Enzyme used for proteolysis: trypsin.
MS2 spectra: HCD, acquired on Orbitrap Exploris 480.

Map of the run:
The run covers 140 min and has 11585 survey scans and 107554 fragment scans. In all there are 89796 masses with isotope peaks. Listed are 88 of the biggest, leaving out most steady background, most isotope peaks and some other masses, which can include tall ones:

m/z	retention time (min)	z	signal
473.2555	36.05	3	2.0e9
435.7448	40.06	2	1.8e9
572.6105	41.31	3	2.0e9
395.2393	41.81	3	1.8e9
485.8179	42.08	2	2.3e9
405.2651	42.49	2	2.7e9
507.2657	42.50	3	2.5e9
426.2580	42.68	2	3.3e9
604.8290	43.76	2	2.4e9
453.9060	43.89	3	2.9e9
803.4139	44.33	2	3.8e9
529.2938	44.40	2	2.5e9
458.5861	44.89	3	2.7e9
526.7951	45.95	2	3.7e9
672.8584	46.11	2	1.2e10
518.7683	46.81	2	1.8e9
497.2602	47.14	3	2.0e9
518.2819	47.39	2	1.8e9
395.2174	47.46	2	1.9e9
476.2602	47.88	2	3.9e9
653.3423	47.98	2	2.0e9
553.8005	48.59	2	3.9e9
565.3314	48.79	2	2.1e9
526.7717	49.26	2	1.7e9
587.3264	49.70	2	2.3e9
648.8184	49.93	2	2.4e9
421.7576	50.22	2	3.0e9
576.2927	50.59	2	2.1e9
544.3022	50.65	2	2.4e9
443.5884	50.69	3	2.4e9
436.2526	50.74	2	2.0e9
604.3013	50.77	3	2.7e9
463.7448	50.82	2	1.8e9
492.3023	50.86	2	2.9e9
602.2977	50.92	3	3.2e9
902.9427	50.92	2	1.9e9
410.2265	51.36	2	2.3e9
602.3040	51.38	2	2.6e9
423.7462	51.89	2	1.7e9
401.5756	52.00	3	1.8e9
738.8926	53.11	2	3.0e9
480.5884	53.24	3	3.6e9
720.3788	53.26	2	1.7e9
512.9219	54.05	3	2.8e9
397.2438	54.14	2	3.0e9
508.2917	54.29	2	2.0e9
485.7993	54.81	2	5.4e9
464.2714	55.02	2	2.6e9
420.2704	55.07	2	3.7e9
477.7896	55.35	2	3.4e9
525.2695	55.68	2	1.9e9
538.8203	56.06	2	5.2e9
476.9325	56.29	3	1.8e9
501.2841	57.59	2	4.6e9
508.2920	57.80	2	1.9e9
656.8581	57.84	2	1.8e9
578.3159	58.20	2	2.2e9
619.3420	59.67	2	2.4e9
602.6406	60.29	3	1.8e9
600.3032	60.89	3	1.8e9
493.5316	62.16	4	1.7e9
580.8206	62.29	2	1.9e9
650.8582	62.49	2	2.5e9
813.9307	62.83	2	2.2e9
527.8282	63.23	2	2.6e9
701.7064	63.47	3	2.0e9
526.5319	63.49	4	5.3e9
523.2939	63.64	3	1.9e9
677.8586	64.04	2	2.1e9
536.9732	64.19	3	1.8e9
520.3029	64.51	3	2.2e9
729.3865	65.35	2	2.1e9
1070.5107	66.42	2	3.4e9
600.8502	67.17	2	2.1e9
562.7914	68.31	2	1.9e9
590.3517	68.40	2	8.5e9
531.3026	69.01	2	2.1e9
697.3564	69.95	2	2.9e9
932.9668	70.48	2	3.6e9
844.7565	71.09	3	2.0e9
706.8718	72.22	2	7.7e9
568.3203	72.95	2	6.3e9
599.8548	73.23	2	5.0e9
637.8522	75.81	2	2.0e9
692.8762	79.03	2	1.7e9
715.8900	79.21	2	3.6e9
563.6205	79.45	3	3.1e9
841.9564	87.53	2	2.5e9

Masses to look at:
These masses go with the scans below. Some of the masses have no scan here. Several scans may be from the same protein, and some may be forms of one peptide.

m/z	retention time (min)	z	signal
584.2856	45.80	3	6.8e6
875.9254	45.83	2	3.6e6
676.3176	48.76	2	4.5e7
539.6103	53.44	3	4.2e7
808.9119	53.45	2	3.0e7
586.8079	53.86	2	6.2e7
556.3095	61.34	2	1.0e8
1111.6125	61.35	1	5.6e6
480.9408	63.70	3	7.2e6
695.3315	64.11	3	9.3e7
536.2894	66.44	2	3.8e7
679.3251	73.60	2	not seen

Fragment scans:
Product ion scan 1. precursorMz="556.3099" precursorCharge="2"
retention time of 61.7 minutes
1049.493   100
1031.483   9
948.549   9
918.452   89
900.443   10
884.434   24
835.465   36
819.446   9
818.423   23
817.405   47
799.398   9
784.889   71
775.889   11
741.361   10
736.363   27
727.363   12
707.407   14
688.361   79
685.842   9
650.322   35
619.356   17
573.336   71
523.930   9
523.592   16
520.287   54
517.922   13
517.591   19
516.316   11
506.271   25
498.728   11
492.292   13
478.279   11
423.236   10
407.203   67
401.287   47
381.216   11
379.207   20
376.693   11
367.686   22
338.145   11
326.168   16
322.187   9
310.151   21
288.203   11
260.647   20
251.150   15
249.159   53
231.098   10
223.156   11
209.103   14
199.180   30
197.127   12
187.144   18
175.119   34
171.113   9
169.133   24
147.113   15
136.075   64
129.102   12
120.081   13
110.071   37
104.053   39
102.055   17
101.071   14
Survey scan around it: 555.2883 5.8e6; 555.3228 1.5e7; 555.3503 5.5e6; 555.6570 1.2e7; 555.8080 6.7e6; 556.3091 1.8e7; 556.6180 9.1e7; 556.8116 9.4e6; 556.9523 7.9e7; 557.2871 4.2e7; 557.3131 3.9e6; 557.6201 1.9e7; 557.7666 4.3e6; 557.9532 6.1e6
Assignment: YLQNLVAYK
Est. probability: 90%
Close rivals: none
Source protein: Glycoside hydrolase Family 18, chitinase_18 (DWX27_15175, A0AAQ0RRZ9, Bacteroides intestinalis)
Assigned peaks: y1 147.113, y3 381.216, y6 707.407, y7 835.465, y8 948.549, y1-H2O 129.102, a2 249.159, imm Q 101.071, imm Y 136.075

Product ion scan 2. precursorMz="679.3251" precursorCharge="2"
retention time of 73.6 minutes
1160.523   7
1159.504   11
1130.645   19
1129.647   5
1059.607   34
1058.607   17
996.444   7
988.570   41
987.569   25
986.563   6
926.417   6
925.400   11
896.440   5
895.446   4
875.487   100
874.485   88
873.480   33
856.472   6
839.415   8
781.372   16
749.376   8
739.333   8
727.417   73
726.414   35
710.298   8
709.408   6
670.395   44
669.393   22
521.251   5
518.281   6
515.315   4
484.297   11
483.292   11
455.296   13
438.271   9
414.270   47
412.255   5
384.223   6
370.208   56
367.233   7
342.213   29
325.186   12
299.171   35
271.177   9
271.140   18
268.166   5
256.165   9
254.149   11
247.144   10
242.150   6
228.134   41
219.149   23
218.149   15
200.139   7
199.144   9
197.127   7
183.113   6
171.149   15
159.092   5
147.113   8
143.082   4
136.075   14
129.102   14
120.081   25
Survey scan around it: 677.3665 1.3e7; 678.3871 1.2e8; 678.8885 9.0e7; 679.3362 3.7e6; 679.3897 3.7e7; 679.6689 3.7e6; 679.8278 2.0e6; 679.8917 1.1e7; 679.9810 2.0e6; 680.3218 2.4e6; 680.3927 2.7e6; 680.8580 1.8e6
Assignment: VVYAWFDNSEK
Est. probability: 90%
Close rivals: none
Source protein: Glycoside hydrolase Family 18, chitinase_18 (DWX27_15175, A0AAQ0RRZ9, Bacteroides intestinalis)
Assigned peaks: y1 147.113, y6 739.333, y7 925.400, y8 996.444, y9 1159.504, b2 199.144, y1-H2O 129.102, a2 171.149, imm F 120.081, imm Y 136.075, imm W 159.092
Probably mixed in: AGVAAIFGPGTPVAK (2+), giving y2 218.149, b3 228.134, b4 299.171, b5 370.208, y4 414.270, b6 483.292, y5 515.315, y7 669.393, y8 726.414, y9 873.480, y10 986.563

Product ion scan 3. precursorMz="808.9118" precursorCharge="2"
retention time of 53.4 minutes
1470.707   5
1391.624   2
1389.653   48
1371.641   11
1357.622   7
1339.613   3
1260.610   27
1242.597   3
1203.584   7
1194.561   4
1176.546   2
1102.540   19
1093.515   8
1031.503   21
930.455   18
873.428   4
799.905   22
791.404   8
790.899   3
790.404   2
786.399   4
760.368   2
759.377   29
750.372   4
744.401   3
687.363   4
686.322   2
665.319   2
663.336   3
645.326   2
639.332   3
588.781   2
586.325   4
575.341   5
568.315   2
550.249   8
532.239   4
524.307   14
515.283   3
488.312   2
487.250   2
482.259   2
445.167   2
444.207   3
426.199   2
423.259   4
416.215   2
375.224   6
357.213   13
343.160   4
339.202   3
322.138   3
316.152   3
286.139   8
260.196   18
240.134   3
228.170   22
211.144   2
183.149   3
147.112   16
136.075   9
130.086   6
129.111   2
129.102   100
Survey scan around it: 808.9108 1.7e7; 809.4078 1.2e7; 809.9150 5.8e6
Assignment: VKEGTATGSFDTYLK
Est. probability: 99%
Close rivals: none
Source protein: Glycoside hydrolase Family 18, chitinase_18 (DWX27_15175, A0AAQ0RRZ9, Bacteroides intestinalis)
Assigned peaks: y1 147.112, y2 260.196, y3 423.259, y4 524.307, y5 639.332, y6 786.399, y7 873.428, y8 930.455, y9 1031.503, y10 1102.540, y11 1203.584, y12 1260.610, y13 1389.653, y14++ 759.377, b2 228.170, b3 357.213, b5 515.283, b7 687.363, b9++ 416.215, b11 1093.515, b12 1194.561, b13 1357.622, b14 1470.707, y1-H2O 129.102, y1-NH3 130.086, y12-H2O 1242.597, y13-H2O 1371.641, y13-H2O++ 686.322, y14-H2O++ 750.372, b2-NH3 211.144, b3-H2O 339.202, b12-H2O 1176.546, b12-H2O++ 588.781, b13-H2O 1339.613, precursor-H2O++ 799.905, imm Y 136.075

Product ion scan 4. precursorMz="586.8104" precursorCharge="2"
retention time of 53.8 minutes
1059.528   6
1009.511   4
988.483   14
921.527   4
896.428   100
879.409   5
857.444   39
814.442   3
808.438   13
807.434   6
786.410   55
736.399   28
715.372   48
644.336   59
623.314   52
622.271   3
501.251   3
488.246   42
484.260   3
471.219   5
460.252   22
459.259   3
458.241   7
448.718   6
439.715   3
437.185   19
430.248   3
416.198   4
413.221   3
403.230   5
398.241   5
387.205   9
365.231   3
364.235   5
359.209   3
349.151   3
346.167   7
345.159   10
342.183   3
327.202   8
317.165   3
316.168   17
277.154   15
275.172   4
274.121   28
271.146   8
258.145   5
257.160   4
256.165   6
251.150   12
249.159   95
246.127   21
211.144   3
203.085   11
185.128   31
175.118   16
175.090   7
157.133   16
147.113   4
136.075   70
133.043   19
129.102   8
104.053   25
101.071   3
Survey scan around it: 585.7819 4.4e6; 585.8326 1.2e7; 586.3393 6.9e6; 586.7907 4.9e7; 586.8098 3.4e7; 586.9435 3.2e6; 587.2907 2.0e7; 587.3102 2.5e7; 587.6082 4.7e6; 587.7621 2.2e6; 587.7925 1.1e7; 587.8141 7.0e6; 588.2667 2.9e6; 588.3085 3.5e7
Assignment: LAMAAAGVPTDR
Est. probability: 99%
Close rivals: none
Source protein: Glycoside hydrolase Family 18, chitinase_18 (DWX27_15175, A0AAQ0RRZ9, Bacteroides intestinalis)
Assigned peaks: y1 175.118, y4 488.246, y6 644.336, y7 715.372, y8 786.410, y9 857.444, y10 988.483, y11 1059.528, b2 185.128, b3 316.168, b4 387.205, b5 458.241, y4-NH3 471.219, a2 157.133, a4 359.209, a5 430.248, internal-AMA 274.121, internal-AMAA 345.159, imm M 104.053
Probably mixed in: YIC(cam)IYGGAQK (2+), giving y1 147.113, y2 275.172, b2 277.154, y4 403.230, b3 437.185, y5 460.252, y6 623.314, y7 736.399, y8 896.428, y9 1009.511

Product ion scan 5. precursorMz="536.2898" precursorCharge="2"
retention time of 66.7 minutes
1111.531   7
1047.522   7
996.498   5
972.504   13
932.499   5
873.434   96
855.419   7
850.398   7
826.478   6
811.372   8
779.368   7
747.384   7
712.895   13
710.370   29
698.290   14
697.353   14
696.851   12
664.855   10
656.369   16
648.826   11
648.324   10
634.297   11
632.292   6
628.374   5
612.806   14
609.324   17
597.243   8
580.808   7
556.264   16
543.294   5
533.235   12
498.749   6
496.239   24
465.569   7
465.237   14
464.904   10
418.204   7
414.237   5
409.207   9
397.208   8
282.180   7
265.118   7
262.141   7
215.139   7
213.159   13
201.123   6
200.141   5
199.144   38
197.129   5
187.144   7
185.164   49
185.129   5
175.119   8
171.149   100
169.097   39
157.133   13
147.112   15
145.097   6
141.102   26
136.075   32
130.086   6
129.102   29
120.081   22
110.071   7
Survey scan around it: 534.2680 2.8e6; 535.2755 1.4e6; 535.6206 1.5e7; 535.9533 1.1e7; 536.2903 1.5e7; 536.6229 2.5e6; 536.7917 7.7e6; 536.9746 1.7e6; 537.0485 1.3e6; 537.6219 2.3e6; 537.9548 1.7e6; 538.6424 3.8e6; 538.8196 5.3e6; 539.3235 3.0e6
Assignment: VVYTISFDK
Est. probability: 99%
Close rivals: none
Source protein: Glycoside hydrolase Family 18, chitinase_18 (DWX27_15175, A0AAQ0RRZ9, Bacteroides intestinalis)
Assigned peaks: y1 147.112, y2 262.141, y3 409.207, y4 496.239, y5 609.324, y6 710.370, y7 873.434, y8 972.504, b2 199.144, y1-H2O 129.102, y1-NH3 130.086, y7-H2O 855.419, a2 171.149, internal-TI-CO 187.144, internal-TI-H2O 197.129, internal-IS 201.123, internal-TI 215.139, internal-YT 265.118, internal-YTIS 465.237, imm F 120.081, imm Y 136.075

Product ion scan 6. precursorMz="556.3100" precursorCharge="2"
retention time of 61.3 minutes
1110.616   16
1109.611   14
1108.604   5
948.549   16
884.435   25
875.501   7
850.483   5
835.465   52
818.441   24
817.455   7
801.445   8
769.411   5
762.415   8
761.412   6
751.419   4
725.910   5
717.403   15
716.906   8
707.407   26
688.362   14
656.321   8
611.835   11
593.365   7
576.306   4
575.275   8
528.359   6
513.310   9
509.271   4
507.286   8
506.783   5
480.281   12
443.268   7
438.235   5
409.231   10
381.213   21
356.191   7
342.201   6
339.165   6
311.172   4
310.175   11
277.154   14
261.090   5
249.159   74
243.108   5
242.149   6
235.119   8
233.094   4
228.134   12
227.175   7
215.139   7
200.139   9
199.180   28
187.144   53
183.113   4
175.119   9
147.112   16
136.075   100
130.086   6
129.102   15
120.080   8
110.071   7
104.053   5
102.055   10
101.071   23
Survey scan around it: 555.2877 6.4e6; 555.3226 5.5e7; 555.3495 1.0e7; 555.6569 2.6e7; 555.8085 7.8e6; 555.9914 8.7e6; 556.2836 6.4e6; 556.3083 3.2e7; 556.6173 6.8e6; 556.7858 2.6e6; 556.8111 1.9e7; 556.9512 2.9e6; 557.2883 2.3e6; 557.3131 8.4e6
The same precursor as scan 1 and at about the same time. The peaks in common include that scan's y1, y3, y6, y7 and y8.
Assignment: YLQNLVAYK
Est. probability: 99%
Close rivals: none
Source protein: Glycoside hydrolase Family 18, chitinase_18 (DWX27_15175, A0AAQ0RRZ9, Bacteroides intestinalis)
Assigned peaks: y1 147.112, y2 310.175, y3 381.213, y4 480.281, y5 593.365, y6 707.407, y7 835.465, y8 948.549, b2 277.154, y1-H2O 129.102, y1-NH3 130.086, y7-NH3 818.441, a2 249.159, internal-NL-CO 200.139, internal-NL 228.134, internal-LQ 242.149, internal-QN 243.108, internal-LQN 356.191, imm Q 101.071, imm Y 136.075

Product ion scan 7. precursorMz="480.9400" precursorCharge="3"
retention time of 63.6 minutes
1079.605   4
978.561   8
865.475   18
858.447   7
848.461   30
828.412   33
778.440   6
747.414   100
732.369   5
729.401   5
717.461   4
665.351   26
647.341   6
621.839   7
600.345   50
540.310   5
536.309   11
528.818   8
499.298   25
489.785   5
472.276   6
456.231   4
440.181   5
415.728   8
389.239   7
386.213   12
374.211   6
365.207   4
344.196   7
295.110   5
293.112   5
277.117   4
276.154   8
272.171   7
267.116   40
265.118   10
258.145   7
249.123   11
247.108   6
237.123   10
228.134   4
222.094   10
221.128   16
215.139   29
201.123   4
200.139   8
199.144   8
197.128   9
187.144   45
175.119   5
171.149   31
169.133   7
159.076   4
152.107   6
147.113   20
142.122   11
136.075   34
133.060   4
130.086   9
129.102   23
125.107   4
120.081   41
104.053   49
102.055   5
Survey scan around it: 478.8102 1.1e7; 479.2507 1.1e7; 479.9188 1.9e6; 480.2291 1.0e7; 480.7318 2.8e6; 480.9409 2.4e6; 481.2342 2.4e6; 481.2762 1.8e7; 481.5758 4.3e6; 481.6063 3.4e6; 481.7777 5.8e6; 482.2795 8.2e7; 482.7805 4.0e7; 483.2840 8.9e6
Relative to scan 5, this peptide measures about 369.23 Da heavier. Recurring here: scan 5's b2 and y1. Shifted by that mass: that scan's y3 to 778.440 (y6 here), y4 to 865.475 (y7 here), y5 to 978.561 (y8 here), y6 to 1079.605 (y9 here).
Assignment: VVYTISFDKIQK
Est. probability: 99%
Close rivals: none
Source protein: Glycoside hydrolase Family 18, chitinase_18 (DWX27_15175, A0AAQ0RRZ9, Bacteroides intestinalis)
Assigned peaks: y1 147.113, y6 778.440, y7 865.475, y8 978.561, y8++ 489.785, y9 1079.605, y9++ 540.310, y10++ 621.839, b2 199.144, y1-H2O 129.102, y1-NH3 130.086, y2-NH3 258.145, b3-H2O 344.196, a2 171.149, imm F 120.081, imm Y 136.075
Probably mixed in: MYEFLEK (2+), giving y2 276.154, b2 295.110, y3 389.239, y4 536.309, y5 665.351, y6 828.412

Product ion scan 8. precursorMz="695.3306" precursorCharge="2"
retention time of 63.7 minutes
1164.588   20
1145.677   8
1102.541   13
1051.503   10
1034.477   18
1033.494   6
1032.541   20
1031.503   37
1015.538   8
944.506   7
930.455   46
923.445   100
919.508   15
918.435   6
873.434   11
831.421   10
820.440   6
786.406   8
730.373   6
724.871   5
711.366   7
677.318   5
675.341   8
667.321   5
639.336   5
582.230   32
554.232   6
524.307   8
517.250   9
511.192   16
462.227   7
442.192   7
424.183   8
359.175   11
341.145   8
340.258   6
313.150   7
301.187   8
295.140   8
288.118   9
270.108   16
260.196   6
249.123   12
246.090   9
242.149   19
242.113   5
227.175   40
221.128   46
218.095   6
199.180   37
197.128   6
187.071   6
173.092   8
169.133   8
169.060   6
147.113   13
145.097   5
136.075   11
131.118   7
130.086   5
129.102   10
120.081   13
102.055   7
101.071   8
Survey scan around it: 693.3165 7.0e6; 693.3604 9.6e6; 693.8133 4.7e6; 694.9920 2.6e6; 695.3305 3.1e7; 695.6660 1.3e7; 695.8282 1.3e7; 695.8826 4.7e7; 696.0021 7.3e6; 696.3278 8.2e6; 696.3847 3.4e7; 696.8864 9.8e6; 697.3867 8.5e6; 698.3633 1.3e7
Relative to scan 3, the neutral mass is about 227.16 Da lighter. Shared peaks include that scan's y2, y4, y5, y6, y7, y8, y9 and y10. Shifted by that mass: scan 3's b5 to 288.118 (b3 here).
Assignment: EGTATGSFDTYLK
Est. probability: 99%
Close rivals: none
Source protein: Glycoside hydrolase Family 18, chitinase_18 (DWX27_15175, A0AAQ0RRZ9, Bacteroides intestinalis)
Assigned peaks: y1 147.113, y2 260.196, y4 524.307, y5 639.336, y6 786.406, y7 873.434, y8 930.455, y9 1031.503, y10 1102.541, b2 187.071, b3 288.118, y1-H2O 129.102, y1-NH3 130.086, b2-H2O 169.060, b3-H2O 270.108, b4-H2O 341.145, b5-H2O 442.192, a1 102.055, imm F 120.081, imm Y 136.075
Probably mixed in: LIIQPDYQSVSK (2+), giving b2 227.175, b3 340.258, y6 711.366, y8 923.445, y9 1051.503, y10 1164.588

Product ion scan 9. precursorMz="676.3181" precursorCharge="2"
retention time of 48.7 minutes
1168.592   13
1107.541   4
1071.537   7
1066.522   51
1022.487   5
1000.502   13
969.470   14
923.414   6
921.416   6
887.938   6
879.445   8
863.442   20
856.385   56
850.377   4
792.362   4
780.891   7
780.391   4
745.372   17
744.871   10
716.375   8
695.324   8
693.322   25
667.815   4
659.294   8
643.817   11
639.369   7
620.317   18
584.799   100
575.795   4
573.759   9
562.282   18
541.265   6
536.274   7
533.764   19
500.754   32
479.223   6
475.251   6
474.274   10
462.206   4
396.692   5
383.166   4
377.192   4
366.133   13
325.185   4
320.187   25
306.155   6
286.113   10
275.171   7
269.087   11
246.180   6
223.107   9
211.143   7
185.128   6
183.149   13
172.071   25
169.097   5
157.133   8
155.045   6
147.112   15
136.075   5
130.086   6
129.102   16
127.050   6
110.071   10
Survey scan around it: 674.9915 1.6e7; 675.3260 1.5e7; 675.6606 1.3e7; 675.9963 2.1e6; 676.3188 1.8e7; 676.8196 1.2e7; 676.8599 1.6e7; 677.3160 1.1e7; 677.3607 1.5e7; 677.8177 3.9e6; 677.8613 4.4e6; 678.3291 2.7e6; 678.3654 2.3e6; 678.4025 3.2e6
Assignment: GNNPIYMSAEQK
Est. probability: 99%
Close rivals: none
Source protein: Glycoside hydrolase Family 18, chitinase_18 (DWX27_15175, A0AAQ0RRZ9, Bacteroides intestinalis)
Assigned peaks: y1 147.112, y2 275.171, y4 475.251, y5 562.282, y6 693.322, y7 856.385, y8 969.470, y9 1066.522, y9++ 533.764, b2 172.071, b3 286.113, b4 383.166, y1-H2O 129.102, y1-NH3 130.086, b2-NH3 155.045, b3-NH3 269.087, b5-NH3 479.223, internal-NPI 325.185, imm Y 136.075
Probably mixed in: LAPAHFNQPMVK (2+), giving b2 185.128, y2 246.180, y4 474.274, y6 716.375, y7 863.442, b8 879.445, y8 1000.502, y9 1071.537, b10 1107.541, y10 1168.592

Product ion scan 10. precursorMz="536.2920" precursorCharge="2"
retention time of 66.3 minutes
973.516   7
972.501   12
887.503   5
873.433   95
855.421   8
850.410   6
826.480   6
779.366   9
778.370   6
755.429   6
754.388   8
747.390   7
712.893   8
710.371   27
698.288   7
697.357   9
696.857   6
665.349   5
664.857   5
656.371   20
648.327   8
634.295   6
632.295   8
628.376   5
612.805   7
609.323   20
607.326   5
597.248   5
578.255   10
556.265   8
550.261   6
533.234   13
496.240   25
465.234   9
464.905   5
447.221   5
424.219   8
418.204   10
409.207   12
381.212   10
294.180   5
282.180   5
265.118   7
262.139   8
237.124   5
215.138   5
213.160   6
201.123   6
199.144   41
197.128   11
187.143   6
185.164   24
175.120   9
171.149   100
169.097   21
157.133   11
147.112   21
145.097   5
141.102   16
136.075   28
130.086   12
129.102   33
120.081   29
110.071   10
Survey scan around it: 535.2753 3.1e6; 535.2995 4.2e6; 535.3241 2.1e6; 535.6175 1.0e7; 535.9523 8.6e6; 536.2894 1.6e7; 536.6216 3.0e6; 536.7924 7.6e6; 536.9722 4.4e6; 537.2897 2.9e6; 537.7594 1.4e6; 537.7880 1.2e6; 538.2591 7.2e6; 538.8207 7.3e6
The same precursor as scan 5 and at about the same time. The peaks in common include that scan's y1, y2, y3, y4, y5, y6, y7 and y8.
Assignment: VVYTISFDK
Est. probability: 99%
Close rivals: none
Source protein: Glycoside hydrolase Family 18, chitinase_18 (DWX27_15175, A0AAQ0RRZ9, Bacteroides intestinalis)
Assigned peaks: y1 147.112, y2 262.139, y3 409.207, y4 496.240, y5 609.323, y6 710.371, y7 873.433, y8 972.501, b2 199.144, y1-H2O 129.102, y1-NH3 130.086, y7-H2O 855.421, a2 171.149, internal-TI-CO 187.143, internal-TI-H2O 197.128, internal-IS 201.123, internal-TI 215.138, internal-YT-CO 237.124, internal-YT 265.118, internal-YTIS 465.234, imm F 120.081, imm Y 136.075

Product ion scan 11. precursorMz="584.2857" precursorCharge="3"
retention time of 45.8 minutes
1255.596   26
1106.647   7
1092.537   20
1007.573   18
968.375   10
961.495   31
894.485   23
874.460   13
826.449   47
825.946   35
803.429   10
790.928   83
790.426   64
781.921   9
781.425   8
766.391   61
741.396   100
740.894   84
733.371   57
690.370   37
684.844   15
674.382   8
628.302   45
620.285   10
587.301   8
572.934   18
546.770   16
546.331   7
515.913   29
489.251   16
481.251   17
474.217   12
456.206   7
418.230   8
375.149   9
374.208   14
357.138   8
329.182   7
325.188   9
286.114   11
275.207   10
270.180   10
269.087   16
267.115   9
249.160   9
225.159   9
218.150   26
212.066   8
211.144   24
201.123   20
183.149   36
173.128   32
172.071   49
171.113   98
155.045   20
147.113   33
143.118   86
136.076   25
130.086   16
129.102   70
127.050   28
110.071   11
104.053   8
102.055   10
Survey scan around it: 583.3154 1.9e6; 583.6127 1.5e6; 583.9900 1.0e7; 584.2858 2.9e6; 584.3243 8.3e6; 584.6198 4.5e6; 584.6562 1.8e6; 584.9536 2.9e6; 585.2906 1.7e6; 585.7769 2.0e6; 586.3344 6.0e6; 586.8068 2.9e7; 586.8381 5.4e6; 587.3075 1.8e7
Compared with scan 9, this peptide measures about 399.21 Da heavier. Recurring here: scan 9's b2, b3 and y1. Shifted by that mass: scan 9's y2 to 674.382 (y6 here), y4 to 874.460 (y8 here), y5 to 961.495 (y9 here), y6 to 1092.537 (y10 here), y7 to 1255.596 (y11 here).
Assignment: GNNPIYMSAEQKAEAK
Est. probability: 99%
Close rivals: none
Source protein: Glycoside hydrolase Family 18, chitinase_18 (DWX27_15175, A0AAQ0RRZ9, Bacteroides intestinalis)
Assigned peaks: y1 147.113, y2 218.150, y4 418.230, y6 674.382, y7 803.429, y8 874.460, y9 961.495, y9++ 481.251, y10 1092.537, y10++ 546.770, y11 1255.596, y11++ 628.302, y12++ 684.844, y13++ 733.371, y13+++ 489.251, b2 172.071, b3 286.114, y1-H2O 129.102, y1-NH3 130.086, y2-NH3 201.123, y3-H2O 329.182, b2-NH3 155.045, b3-NH3 269.087, internal-NPI 325.188, internal-PIY 374.208, imm E 102.055, imm M 104.053, imm Y 136.076

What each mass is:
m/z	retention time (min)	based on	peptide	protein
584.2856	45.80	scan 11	GNNPIYMSAEQKAEAK	Glycoside hydrolase Family 18, chitinase_18 (A0AAQ0RRZ9)
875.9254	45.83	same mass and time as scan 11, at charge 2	GNNPIYMSAEQKAEAK	Glycoside hydrolase Family 18, chitinase_18 (A0AAQ0RRZ9)
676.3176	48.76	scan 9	GNNPIYMSAEQK	Glycoside hydrolase Family 18, chitinase_18 (A0AAQ0RRZ9)
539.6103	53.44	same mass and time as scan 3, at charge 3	VKEGTATGSFDTYLK	Glycoside hydrolase Family 18, chitinase_18 (A0AAQ0RRZ9)
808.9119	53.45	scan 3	VKEGTATGSFDTYLK	Glycoside hydrolase Family 18, chitinase_18 (A0AAQ0RRZ9)
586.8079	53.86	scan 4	LAMAAAGVPTDR	Glycoside hydrolase Family 18, chitinase_18 (A0AAQ0RRZ9)
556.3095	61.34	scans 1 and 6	YLQNLVAYK	Glycoside hydrolase Family 18, chitinase_18 (A0AAQ0RRZ9)
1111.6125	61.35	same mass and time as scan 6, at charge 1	YLQNLVAYK	Glycoside hydrolase Family 18, chitinase_18 (A0AAQ0RRZ9)
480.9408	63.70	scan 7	VVYTISFDKIQK	Glycoside hydrolase Family 18, chitinase_18 (A0AAQ0RRZ9)
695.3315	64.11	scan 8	EGTATGSFDTYLK	Glycoside hydrolase Family 18, chitinase_18 (A0AAQ0RRZ9)
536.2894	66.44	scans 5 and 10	VVYTISFDK	Glycoside hydrolase Family 18, chitinase_18 (A0AAQ0RRZ9)
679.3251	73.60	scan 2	VVYAWFDNSEK	Glycoside hydrolase Family 18, chitinase_18 (A0AAQ0RRZ9)

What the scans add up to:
- Scans 1, 2, 3, 4, 5, 6, 7, 8, 9, 10 and 11: 9 peptides of Glycoside hydrolase Family 18, chitinase_18 (DWX27_15175, A0AAQ0RRZ9, Bacteroides intestinalis). These scans cover residues 51-59, 65-75, 120-131, 137-151, 173-188 and 250-261 of its 338 residues.